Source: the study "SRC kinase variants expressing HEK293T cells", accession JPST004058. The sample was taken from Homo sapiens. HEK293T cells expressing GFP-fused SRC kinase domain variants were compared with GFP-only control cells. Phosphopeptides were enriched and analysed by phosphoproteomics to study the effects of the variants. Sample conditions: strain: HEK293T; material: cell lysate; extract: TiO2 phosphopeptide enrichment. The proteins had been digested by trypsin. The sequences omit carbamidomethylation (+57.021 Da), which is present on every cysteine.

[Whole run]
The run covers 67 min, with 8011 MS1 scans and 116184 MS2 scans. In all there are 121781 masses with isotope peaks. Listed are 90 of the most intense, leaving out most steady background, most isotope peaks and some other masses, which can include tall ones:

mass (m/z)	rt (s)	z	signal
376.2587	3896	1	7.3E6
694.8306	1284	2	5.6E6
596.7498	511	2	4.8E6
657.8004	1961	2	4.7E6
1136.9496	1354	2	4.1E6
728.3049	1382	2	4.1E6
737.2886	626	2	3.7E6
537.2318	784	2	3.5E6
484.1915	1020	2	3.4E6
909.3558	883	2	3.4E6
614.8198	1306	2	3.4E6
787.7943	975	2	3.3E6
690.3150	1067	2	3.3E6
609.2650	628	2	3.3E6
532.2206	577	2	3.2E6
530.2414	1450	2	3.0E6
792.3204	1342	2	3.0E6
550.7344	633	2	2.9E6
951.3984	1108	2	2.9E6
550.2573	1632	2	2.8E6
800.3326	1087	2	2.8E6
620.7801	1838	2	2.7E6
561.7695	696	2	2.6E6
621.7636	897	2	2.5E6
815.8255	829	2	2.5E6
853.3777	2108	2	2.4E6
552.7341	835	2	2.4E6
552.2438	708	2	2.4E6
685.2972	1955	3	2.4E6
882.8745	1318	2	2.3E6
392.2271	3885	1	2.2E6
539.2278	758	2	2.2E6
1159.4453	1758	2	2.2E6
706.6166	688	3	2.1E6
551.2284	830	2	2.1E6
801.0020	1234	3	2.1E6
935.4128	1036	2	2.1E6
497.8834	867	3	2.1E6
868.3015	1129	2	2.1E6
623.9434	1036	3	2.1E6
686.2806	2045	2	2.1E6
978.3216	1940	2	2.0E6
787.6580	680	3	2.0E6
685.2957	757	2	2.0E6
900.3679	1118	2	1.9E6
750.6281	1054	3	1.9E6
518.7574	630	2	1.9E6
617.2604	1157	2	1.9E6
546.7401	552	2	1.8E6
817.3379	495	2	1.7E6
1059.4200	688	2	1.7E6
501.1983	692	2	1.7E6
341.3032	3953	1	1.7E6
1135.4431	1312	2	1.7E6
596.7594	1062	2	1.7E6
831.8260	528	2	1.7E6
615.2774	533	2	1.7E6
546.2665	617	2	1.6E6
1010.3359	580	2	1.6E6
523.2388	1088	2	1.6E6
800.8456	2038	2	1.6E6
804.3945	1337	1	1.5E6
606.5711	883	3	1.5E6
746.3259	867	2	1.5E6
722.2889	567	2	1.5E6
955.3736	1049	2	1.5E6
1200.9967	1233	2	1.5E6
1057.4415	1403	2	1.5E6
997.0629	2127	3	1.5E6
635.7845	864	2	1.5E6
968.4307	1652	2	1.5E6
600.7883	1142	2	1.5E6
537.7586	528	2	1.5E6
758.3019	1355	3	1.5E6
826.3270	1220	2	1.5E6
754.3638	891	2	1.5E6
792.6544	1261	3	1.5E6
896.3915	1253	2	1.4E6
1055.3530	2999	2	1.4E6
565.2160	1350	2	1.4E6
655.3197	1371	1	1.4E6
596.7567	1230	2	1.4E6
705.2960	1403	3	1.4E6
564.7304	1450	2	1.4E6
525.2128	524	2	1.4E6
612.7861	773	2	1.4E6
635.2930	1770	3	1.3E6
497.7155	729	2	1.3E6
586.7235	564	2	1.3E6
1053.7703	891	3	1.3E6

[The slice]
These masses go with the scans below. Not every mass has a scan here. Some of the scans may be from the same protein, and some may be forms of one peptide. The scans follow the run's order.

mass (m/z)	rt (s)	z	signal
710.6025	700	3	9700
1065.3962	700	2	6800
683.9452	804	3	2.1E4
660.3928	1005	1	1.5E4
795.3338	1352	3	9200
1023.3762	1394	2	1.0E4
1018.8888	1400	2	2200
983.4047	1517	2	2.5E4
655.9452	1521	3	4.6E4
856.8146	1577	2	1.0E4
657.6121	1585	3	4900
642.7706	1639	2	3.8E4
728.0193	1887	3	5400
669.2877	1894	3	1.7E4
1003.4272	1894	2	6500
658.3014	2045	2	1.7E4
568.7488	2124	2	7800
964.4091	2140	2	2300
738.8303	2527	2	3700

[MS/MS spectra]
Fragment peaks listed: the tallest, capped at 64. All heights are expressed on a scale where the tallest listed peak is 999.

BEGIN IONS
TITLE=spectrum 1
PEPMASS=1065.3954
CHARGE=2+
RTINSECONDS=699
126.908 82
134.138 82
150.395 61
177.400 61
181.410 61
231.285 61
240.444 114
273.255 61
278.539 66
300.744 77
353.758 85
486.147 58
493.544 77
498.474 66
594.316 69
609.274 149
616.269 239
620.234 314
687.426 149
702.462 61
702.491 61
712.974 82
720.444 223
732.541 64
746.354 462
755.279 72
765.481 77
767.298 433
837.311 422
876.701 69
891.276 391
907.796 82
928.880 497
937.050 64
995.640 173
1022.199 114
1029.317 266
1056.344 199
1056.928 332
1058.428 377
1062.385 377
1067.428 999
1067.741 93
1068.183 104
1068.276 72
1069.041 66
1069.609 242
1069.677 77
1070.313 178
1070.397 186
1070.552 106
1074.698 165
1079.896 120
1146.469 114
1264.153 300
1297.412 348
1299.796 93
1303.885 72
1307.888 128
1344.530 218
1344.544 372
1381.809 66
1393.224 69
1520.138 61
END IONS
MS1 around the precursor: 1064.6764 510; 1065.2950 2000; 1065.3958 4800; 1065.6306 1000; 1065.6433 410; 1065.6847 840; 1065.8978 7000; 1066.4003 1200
Candidates, best first:
* T(+79.97)LYEHY(+79.97)SGGESHNSSSSK | toss-up
* T(+79.97)LY(+79.97)EHYSGGESHNSSSSK | long shot
The site of the modification is ambiguous.
Interpreted peaks (best match): 609.274 y6, 746.354 y7, 1297.412 b10, 1146.469 y12-NH3, 1070.397 b9-H3PO4

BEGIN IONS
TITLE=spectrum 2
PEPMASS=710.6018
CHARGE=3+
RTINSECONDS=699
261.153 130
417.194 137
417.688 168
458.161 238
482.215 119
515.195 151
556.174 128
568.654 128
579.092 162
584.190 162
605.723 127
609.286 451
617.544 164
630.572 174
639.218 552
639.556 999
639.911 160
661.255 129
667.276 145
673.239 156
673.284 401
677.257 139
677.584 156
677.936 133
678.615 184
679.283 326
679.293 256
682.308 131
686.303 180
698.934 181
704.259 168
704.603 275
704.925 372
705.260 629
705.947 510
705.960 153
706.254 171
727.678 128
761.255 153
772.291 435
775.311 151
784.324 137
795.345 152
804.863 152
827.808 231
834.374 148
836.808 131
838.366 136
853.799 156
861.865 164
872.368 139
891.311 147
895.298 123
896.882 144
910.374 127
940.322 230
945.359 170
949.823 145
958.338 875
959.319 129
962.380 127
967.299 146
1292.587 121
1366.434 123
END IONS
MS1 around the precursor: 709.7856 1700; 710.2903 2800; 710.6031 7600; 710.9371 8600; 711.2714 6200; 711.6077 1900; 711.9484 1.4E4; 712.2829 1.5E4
Candidates, best first:
* TLY(+79.97)EHY(+79.97)SGGESHNSSSSK | very likely
Interpreted peaks: 609.286 y6, 417.194 y8^2, 772.291 y14^2, 836.808 y15^2, 958.338 y16^2, 639.218 y16^3, 458.161 b3, 967.299 b6, 556.174 b8^2, 761.255 b12^2, 827.808 y15-H2O^2, 949.823 y16-NH3^2, 706.254 b5-H2O, 1366.434 b11-H2O, 940.322 b16-NH3^2, 677.936 precursor-H3PO4^3, 704.603 precursor-H2O^3, 704.925 precursor-NH3^3, 639.556 y16^3 isotope, 705.260 precursor-NH3^3 isotope

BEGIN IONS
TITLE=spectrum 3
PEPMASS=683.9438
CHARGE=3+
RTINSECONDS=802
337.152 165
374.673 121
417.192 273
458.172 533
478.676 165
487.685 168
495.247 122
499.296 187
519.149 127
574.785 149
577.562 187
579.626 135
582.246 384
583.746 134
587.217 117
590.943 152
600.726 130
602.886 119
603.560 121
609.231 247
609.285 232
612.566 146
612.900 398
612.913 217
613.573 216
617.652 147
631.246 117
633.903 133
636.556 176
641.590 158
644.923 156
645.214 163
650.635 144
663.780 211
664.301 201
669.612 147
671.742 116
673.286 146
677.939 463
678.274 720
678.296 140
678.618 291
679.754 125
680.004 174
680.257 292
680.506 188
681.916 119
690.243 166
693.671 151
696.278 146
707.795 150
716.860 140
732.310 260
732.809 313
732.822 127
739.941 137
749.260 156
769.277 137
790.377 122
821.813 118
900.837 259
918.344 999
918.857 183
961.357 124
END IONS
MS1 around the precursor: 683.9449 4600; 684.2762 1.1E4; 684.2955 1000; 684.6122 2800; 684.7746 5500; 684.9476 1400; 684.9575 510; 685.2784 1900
Compared with scan 2, the neutral mass is about 79.97 Da lighter. Shared peaks include scan 2's b3, y6 and y8^2. Moved by the same mass, divided by the ion's charge: that scan's y14^2 to 732.310, y16^2 to 918.344, y16^3 to 612.566.
Candidates, best first:
* TLY(+79.97)EHYSGGESHNSSSSK | near certain
Interpreted peaks: 495.247 y5, 609.285 y6, 417.192 y8^2, 582.246 y12^2, 663.780 y13^2, 732.310 y14^2, 918.344 y16^2, 612.566 y16^3, 458.172 b3, 587.217 b4, 487.685 b7^2, 609.231 b10^2, 821.813 b14^2, 478.676 b7-H2O^2, 769.277 b13-H2O^2, 677.939 precursor-H2O^3, 678.274 precursor-NH3^3, 732.809 y14^2 isotope

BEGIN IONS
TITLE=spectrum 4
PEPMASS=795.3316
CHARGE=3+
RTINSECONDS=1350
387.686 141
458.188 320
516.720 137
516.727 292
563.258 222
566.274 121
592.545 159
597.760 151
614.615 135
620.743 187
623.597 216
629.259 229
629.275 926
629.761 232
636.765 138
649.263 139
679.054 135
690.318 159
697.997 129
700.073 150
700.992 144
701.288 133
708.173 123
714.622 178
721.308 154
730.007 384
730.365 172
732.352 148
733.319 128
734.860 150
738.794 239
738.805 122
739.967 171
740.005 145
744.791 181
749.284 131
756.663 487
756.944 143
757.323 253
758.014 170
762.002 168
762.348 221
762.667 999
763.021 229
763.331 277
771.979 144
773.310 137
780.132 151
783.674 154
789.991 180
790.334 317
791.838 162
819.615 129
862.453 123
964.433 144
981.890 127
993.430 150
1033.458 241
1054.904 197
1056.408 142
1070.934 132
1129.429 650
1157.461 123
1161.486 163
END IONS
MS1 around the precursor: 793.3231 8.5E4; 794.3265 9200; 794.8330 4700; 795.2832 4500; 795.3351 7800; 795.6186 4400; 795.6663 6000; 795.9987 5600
Candidates, best first:
* APDSTLRS(+79.97)PSS(+79.97)PIHEEDEEK | toss-up
* APDS(+79.97)TLRSPSS(+79.97)PIHEEDEEK | long shot
* APDST(+79.97)LRSPSS(+79.97)PIHEEDEEK | long shot
The site of the modification is ambiguous.
Interpreted peaks (best match): 649.263 y5, 458.188 y7^2, 563.258 y9^2, 738.794 y12^2, 1054.904 b18^2, 597.760 y10-H3PO4^2, 773.310 y13-H3PO4^2, 1161.486 b11-H3PO4, 629.761 b12-H3PO4^2, 981.890 b17-NH3^2, 762.667 precursor-H3PO4^3

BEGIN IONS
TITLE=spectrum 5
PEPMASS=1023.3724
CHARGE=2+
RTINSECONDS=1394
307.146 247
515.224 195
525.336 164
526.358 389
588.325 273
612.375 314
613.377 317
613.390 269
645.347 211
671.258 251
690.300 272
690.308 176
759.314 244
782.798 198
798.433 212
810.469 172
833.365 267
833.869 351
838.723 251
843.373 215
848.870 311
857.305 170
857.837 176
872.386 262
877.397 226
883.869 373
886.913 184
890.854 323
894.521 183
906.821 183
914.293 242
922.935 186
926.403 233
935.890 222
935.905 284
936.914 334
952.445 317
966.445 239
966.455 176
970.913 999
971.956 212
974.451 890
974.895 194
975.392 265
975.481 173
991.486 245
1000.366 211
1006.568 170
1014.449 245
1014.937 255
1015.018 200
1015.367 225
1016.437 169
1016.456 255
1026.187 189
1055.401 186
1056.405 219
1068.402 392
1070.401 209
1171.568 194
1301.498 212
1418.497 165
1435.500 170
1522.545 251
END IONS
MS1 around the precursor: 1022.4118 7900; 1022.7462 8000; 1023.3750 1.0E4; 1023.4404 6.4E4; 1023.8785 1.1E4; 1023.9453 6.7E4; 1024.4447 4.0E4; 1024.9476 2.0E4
Candidates, best first:
* AYADSYY(+79.97)Y(+79.97)EDGGMKPR | likely
* AYADSY(+79.97)YY(+79.97)EDGGMKPR | long shot
The site of the modification is ambiguous.
Interpreted peaks (best match): 588.325 y5, 645.347 y6, 671.258 b6, 914.293 b7, 872.386 y8-NH3

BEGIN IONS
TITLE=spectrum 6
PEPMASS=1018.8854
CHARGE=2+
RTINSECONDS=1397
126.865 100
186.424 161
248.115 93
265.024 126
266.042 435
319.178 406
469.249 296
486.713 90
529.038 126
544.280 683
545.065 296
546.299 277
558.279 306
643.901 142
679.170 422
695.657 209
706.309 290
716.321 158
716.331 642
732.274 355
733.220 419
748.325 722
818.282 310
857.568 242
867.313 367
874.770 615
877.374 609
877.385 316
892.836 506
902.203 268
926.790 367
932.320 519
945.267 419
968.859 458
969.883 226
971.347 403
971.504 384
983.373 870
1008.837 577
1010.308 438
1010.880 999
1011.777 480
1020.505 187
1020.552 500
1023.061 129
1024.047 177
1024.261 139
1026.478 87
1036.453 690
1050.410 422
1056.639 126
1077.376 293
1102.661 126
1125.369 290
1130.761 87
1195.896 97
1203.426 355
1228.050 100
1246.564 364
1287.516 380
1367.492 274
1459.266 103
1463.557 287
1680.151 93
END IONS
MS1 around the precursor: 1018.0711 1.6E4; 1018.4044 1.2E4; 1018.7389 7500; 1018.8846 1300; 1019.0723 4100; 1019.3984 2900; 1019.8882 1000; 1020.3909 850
Candidates, best first:
* AYADSYYY(+79.97)EDGDQPGSR | very likely
Interpreted peaks: 319.178 y3, 544.280 y5, 716.331 y7, 1203.426 y10, 983.373 y16^2, 1077.376 b8, 892.836 y15-H2O^2, 969.883 precursor-H3PO4^2

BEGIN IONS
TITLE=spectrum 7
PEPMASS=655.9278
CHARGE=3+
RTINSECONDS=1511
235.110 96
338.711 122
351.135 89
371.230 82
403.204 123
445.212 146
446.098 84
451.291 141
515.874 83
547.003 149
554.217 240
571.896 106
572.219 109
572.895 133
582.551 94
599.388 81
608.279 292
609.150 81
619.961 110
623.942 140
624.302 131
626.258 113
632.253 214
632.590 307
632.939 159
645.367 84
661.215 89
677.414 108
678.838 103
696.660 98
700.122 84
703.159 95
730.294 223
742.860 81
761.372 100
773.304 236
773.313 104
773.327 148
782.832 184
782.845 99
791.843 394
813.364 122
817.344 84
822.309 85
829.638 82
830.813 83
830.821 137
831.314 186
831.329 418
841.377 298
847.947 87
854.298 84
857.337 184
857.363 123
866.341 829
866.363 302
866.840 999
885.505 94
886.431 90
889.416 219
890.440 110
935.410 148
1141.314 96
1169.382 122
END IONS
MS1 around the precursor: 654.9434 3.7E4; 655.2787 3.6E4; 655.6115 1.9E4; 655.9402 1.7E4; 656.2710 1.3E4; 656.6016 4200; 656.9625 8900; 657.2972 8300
Candidates, best first:
* AYADSY(+79.97)YYEDGGMKPR | likely
* AYADSYYY(+79.97)EDGGMKPR | long shot
The site of the modification is ambiguous.
Interpreted peaks (best match): 889.416 y8, 445.212 y8^2, 608.279 y10^2, 773.304 y12^2, 830.821 y13^2, 554.217 y13^3, 866.341 y14^2, 632.253 y15^3, 235.110 b2, 822.309 y13-NH3^2, 857.337 y14-H2O^2, 446.098 internal DSY(+79.97), 632.590 y15^3 isotope, 866.840 y14^2 isotope

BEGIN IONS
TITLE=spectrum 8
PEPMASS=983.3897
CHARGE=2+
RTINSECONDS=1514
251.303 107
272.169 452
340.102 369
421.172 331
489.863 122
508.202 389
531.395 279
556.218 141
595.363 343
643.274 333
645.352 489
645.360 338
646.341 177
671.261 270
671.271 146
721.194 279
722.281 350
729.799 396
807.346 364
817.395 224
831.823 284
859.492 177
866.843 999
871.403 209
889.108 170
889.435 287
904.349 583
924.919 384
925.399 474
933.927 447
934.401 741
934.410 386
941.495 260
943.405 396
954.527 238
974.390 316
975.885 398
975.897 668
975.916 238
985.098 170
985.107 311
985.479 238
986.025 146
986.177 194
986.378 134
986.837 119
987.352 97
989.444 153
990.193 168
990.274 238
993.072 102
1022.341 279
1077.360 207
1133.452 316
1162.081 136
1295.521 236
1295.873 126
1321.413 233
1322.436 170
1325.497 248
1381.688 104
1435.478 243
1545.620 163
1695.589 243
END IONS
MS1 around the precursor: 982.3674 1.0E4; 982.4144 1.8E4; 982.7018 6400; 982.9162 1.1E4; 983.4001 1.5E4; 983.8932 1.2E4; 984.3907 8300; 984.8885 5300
Candidates, best first:
* AYADSYYY(+79.97)EDGGMKPR | toss-up
* AYADSYY(+79.97)YEDGGMKPR | long shot
The site of the modification is ambiguous.
Interpreted peaks (best match): 272.169 y2, 645.352 y6, 889.435 y8, 1295.521 y10, 729.799 y11^2, 1545.620 y12, 421.172 b4, 508.202 b5, 671.271 b6, 1077.360 b8, 1321.413 b10, 1435.478 b12, 871.403 y8-H2O, 643.274 a6, 934.401 precursor-H3PO4^2, 974.390 precursor-H2O^2

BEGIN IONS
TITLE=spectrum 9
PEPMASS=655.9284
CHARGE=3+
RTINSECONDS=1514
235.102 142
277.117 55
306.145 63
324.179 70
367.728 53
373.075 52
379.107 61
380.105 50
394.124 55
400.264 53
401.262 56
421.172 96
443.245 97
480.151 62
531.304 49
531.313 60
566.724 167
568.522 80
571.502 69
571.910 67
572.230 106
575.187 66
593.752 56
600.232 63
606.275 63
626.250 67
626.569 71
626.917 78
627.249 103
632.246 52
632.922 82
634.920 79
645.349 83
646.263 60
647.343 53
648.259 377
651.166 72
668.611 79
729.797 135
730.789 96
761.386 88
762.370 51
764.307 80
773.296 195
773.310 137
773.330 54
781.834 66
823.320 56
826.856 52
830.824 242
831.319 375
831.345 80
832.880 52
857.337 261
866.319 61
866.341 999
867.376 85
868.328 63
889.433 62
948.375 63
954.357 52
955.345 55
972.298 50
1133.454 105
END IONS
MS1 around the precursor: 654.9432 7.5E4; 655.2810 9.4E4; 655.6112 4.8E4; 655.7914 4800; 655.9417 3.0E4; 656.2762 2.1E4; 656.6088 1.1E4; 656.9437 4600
Candidates, best first:
* AYADSYYY(+79.97)EDGGMKPR | very likely
Interpreted peaks: 400.264 y3, 531.304 y4, 645.349 y6, 889.433 y8, 566.724 y9^2, 648.259 y10^2, 729.797 y11^2, 773.310 y12^2, 830.824 y13^2, 866.341 y14^2, 632.246 y15^3, 306.145 b3, 421.172 b4, 764.307 y12-H2O^2, 857.337 y14-H2O^2, 651.166 internal YY(+79.97)ED, 831.319 y13^2 isotope

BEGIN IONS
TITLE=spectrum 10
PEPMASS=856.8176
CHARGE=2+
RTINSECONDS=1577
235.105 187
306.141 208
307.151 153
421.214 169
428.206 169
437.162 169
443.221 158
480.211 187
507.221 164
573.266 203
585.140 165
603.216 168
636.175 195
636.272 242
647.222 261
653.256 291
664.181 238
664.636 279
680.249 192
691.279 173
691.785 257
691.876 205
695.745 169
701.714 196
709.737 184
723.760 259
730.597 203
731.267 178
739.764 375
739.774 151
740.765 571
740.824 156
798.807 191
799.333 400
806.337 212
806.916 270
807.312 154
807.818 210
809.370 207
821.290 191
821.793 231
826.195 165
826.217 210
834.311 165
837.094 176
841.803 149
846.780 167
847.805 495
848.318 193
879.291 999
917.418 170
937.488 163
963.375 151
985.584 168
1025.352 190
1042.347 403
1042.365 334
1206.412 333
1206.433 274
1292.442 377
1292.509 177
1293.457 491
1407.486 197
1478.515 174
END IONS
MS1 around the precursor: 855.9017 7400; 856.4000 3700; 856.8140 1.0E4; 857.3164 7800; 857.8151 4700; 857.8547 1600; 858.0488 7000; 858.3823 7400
Relative to scan 9, the neutral mass is about 253.14 Da lighter. Shared peaks include scan 9's b3. Moved by the same mass, divided by the ion's charge: that scan's y11^2 to 603.216 (y9^2 here), y14^2 to 739.764 (y12^2 here).
Candidates, best first:
* AYADSYYY(+79.97)EDGGMK | toss-up
* AYADSYY(+79.97)YEDGGMK | toss-up
The site of the modification is ambiguous.
Interpreted peaks (best match): 507.221 y5, 636.272 y6, 879.291 y7, 1042.365 y8, 603.216 y9^2, 1292.442 y10, 1407.486 y11, 1478.515 y12, 739.764 y12^2, 821.290 y13^2, 235.105 b2, 306.141 b3, 1206.412 b9, 1025.352 y8-NH3, 653.256 b6-H2O, 807.818 precursor-H3PO4^2, 847.805 precursor-H2O^2, 437.162 internal YADS, 821.793 y13^2 isotope

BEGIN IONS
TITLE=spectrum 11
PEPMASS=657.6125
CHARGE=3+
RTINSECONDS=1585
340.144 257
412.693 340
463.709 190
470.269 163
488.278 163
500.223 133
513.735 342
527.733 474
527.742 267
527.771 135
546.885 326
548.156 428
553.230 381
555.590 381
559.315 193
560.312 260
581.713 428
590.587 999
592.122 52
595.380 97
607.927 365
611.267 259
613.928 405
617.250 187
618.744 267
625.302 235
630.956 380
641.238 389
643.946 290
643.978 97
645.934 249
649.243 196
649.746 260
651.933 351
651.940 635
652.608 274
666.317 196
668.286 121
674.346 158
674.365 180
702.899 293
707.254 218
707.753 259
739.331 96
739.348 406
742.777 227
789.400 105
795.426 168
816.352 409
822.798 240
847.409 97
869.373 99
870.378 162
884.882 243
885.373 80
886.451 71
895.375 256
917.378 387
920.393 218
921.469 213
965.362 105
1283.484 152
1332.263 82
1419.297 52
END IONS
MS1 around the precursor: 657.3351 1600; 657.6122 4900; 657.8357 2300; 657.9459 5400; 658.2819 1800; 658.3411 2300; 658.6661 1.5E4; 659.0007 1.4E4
Candidates, best first:
* MAHRDQEWY(+79.97)DAEIAR | near certain
Interpreted peaks: 488.278 y4, 559.315 y5, 674.346 y6, 917.378 y7, 816.352 y12^2, 884.882 y13^2, 920.393 y14^2, 613.928 y14^3, 340.144 b3, 611.267 b5, 739.331 b6, 527.733 b8^2, 649.243 b9^2, 470.269 y4-H2O, 651.940 precursor-NH3^3, 649.746 b9^2 isotope

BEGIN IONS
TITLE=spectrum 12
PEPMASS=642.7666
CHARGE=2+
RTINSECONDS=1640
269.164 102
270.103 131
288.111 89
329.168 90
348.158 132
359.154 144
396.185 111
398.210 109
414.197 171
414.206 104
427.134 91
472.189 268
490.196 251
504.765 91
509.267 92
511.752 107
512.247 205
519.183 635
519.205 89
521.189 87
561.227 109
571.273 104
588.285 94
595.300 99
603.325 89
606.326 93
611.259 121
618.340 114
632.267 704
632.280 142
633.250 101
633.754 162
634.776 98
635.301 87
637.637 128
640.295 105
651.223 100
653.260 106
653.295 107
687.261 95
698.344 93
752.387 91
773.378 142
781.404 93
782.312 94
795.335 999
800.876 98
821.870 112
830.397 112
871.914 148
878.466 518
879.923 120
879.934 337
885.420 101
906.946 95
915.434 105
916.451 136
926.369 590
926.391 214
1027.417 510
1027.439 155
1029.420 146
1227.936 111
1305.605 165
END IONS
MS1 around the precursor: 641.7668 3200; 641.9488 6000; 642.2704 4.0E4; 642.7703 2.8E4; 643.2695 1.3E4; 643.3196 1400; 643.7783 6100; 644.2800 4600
Candidates, best first:
* AGETMYLY(+79.97)EK | near certain
Interpreted peaks: 519.183 y3, 632.267 y4, 795.335 y5, 926.369 y6, 1027.417 y7, 359.154 b4, 490.196 b5, 653.260 b6, 472.189 b5-H2O, 633.754 precursor-H2O^2, 651.223 internal MYLY(+79.97)

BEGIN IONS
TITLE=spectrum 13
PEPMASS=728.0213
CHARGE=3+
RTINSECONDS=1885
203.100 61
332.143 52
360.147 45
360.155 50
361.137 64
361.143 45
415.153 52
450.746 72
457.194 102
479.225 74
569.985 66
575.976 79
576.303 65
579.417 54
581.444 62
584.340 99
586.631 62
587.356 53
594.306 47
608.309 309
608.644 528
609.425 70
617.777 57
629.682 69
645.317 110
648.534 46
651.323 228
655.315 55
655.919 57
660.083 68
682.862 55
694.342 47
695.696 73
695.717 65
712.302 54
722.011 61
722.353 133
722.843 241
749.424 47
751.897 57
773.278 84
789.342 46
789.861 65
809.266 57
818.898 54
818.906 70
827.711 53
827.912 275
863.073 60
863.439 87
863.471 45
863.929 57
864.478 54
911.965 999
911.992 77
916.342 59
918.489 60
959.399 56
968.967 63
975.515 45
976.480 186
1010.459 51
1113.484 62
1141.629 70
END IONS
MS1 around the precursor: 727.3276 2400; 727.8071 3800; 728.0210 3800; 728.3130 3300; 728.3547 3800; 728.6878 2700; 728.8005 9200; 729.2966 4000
Candidates, best first:
* TEEPAPIPISHSATS(+79.97)PPGSVK | likely
* TEEPAPIPISHSAT(+79.97)SPPGSVK | long shot
* TEEPAPIPISHS(+79.97)ATSPPGSVK | long shot
The site of the modification is ambiguous.
Interpreted peaks (best match): 584.340 y6, 1010.459 y10, 617.777 y12^2, 722.843 y14^2, 827.912 y16^2, 863.439 y17^2, 911.965 y18^2, 608.309 y18^3, 976.480 y19^2, 651.323 y19^3, 694.342 y20^3, 360.147 b3, 457.194 b4, 818.906 y16-H2O^2, 203.100 a2, 332.143 a3, 722.011 precursor-H2O^3, 722.353 precursor-NH3^3, 608.644 y18^3 isotope

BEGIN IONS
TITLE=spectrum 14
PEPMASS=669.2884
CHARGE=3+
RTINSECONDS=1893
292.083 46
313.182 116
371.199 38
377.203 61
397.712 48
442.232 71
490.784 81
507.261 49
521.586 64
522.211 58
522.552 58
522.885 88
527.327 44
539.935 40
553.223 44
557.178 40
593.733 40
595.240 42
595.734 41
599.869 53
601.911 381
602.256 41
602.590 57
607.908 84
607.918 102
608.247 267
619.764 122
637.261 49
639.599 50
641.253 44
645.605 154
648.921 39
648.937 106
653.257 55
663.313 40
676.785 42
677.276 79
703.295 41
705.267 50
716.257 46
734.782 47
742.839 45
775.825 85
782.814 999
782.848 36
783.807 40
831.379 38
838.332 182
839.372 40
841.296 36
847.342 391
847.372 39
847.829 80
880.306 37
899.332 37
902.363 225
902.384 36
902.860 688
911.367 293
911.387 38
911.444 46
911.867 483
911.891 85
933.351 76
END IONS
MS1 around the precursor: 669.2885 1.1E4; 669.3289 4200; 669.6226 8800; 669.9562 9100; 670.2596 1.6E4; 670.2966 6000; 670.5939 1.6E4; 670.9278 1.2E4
Candidates, best first:
* AIQEPDDARDY(+79.97)FQMAR | very likely
Interpreted peaks: 377.203 y3, 676.785 y10^2, 782.814 y12^2, 847.342 y13^2, 911.367 y14^2, 607.918 y14^3, 313.182 b3, 442.232 b4, 838.332 y13-H2O^2, 902.363 y14-H2O^2, 902.860 y14-NH3^2, 911.867 y14^2 isotope

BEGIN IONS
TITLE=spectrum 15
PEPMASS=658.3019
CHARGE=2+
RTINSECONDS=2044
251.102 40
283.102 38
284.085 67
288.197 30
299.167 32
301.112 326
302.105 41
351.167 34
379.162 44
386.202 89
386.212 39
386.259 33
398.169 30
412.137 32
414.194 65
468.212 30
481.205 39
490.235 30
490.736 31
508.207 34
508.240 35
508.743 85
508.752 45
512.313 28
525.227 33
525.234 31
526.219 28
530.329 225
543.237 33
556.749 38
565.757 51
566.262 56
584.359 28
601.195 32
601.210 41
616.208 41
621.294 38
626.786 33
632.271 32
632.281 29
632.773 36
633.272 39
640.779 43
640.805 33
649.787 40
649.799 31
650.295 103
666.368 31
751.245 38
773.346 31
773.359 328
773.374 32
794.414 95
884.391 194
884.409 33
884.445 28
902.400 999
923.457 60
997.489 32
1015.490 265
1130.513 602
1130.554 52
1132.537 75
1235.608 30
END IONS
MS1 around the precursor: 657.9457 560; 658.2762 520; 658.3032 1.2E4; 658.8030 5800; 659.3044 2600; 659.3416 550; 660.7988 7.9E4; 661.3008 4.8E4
Candidates, best first:
* GQDIEY(+79.97)IEIR | near certain
Interpreted peaks: 530.329 y4, 773.359 y5, 902.400 y6, 1015.490 y7, 508.240 y7^2, 1130.513 y8, 565.757 y8^2, 301.112 b3, 414.194 b4, 543.237 b5, 512.313 y4-H2O, 884.391 y6-H2O, 997.489 y7-H2O, 556.749 y8-H2O^2, 283.102 b3-H2O, 284.085 b3-NH3, 525.227 b5-H2O, 526.219 b5-NH3, 386.202 a4, 649.787 precursor-NH3^2, 566.262 y8^2 isotope

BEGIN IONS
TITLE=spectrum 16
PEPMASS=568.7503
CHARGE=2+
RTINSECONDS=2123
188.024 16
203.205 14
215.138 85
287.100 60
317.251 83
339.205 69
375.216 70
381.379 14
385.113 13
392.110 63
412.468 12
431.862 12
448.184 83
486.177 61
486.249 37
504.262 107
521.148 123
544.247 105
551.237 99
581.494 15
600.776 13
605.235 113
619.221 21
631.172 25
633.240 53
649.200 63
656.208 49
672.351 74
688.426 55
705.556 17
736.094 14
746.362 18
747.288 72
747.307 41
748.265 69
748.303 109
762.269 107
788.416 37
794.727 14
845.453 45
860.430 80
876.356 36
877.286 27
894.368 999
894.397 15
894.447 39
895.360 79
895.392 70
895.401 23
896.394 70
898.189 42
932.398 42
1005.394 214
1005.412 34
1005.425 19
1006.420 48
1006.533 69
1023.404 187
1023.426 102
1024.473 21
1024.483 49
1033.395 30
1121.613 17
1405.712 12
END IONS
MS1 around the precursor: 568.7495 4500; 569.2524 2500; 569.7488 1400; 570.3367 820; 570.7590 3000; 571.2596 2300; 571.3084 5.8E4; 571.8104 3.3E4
Candidates, best first:
* IEFY(+79.97)ELDK | near certain
Interpreted peaks: 375.216 y3, 504.262 y4, 747.288 y5, 894.368 y6, 1023.404 y7, 633.240 b4, 762.269 b5, 486.249 y4-H2O, 876.356 y6-H2O, 1005.394 y7-H2O, 215.138 a2, 605.235 a4

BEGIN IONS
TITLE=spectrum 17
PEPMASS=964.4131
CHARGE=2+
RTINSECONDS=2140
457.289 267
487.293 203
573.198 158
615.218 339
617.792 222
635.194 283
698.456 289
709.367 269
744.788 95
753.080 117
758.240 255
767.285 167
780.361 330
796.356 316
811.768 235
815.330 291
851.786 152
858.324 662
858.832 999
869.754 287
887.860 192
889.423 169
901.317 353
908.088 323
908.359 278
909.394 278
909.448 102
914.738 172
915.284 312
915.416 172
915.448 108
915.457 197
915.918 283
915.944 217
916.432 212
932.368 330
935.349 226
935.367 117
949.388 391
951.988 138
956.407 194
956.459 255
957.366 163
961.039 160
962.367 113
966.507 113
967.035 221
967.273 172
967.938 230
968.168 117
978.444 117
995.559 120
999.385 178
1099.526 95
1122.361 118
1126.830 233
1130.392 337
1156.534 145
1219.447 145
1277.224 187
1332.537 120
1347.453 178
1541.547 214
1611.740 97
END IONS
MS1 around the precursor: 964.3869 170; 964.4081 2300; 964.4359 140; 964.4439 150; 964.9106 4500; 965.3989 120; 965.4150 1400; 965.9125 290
Candidates, best first:
* LVPFDHAESTY(+79.97)GLY(+79.97)R | long shot
* LVPFDHAES(+79.97)TY(+79.97)GLYR | long shot
* LVPFDHAES(+79.97)TYGLY(+79.97)R | long shot
* LVPFDHAEST(+79.97)Y(+79.97)GLYR | long shot
The site of the modification is ambiguous.
Interpreted peaks (best match): 1219.447 y9, 858.324 y13^2, 709.367 b6, 909.448 b8, 1130.392 y8-H2O, 915.416 precursor-H3PO4^2, 858.832 y13^2 isotope, 915.918 precursor-H3PO4^2 isotope

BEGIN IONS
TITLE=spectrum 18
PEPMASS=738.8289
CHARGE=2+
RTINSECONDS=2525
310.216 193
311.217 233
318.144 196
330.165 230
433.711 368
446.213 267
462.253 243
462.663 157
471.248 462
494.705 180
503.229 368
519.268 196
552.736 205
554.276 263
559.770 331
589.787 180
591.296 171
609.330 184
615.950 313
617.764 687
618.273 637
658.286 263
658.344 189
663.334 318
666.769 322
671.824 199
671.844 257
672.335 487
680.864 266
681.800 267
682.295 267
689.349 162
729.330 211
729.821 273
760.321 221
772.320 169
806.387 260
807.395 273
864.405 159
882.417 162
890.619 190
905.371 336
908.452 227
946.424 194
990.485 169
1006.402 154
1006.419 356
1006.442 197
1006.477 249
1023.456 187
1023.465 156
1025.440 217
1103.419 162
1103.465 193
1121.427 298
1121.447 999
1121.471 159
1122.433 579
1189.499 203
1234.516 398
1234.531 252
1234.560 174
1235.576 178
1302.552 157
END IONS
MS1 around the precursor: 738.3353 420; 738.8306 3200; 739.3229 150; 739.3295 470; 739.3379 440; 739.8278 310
Candidates, best first:
* ELLDTS(+79.97)FEDLSK | near certain
Interpreted peaks: 462.253 y4, 591.296 y5, 905.371 y7, 1006.419 y8, 1121.447 y9, 1234.516 y10, 617.764 y10^2, 471.248 b4, 807.395 y7-H3PO4, 908.452 y8-H3PO4, 494.705 y8-H2O^2, 1023.465 y9-H3PO4, 1103.419 y9-H2O, 554.276 b5-H2O, 729.821 precursor-H2O^2, 330.165 internal LDT

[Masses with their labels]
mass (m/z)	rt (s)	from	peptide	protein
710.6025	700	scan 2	TLY(+79.97)EHY(+79.97)SGGESHNSSSSK	TTK
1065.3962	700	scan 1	T(+79.97)LYEHY(+79.97)SGGESHNSSSSK (only a guess)	TTK, if the peptide is right
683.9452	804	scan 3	TLY(+79.97)EHYSGGESHNSSSSK	TTK
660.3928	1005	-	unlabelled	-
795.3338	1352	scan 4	APDSTLRS(+79.97)PSS(+79.97)PIHEEDEEK (only a guess)	MGRN1, if the peptide is right
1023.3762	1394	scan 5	AYADSYY(+79.97)Y(+79.97)EDGGMKPR (uncertain)	CCDC50, if the peptide is right
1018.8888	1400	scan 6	AYADSYYY(+79.97)EDGDQPGSR	a variant or close relative of CCDC50
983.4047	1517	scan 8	AYADSYYY(+79.97)EDGGMKPR (site uncertain)	CCDC50
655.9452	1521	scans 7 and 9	AYADSYYY(+79.97)EDGGMKPR	CCDC50
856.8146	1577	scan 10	AYADSYYY(+79.97)EDGGMK (site uncertain)	CCDC50
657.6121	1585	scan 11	MAHRDQEWY(+79.97)DAEIAR	CCDC50
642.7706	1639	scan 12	AGETMYLY(+79.97)EK	ECT2
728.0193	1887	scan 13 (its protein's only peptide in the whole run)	TEEPAPIPISHSATS(+79.97)PPGSVK (site uncertain)	SALL1 (rests on one peptide)
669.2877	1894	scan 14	AIQEPDDARDY(+79.97)FQMAR	TTK
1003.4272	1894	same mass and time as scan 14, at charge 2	AIQEPDDARDY(+79.97)FQMAR	TTK
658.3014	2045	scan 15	GQDIEY(+79.97)IEIR	RAD50
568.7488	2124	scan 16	IEFY(+79.97)ELDK	PMM2
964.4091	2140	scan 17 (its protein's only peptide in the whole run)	LVPFDHAESTY(+79.97)GLY(+79.97)R (only a guess)	PGLS, if the peptide is right (rests on one peptide)
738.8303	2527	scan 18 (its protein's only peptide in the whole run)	ELLDTS(+79.97)FEDLSK	RPP38 (rests on one peptide)

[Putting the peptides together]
- Scans 2, 3 and 14: 2 peptides of Dual specificity protein kinase TTK (TTK, P33981). These scans cover residues 121-136 and 831-848 of its 857 residues. Scan 1 may belong here too.
- Scans 6, 8, 9, 10 and 11: 4 peptides of Coiled-coil domain-containing protein 50 (CCDC50, Q8IVM0) or of its close relatives. Scans 5 and 7 may belong here too.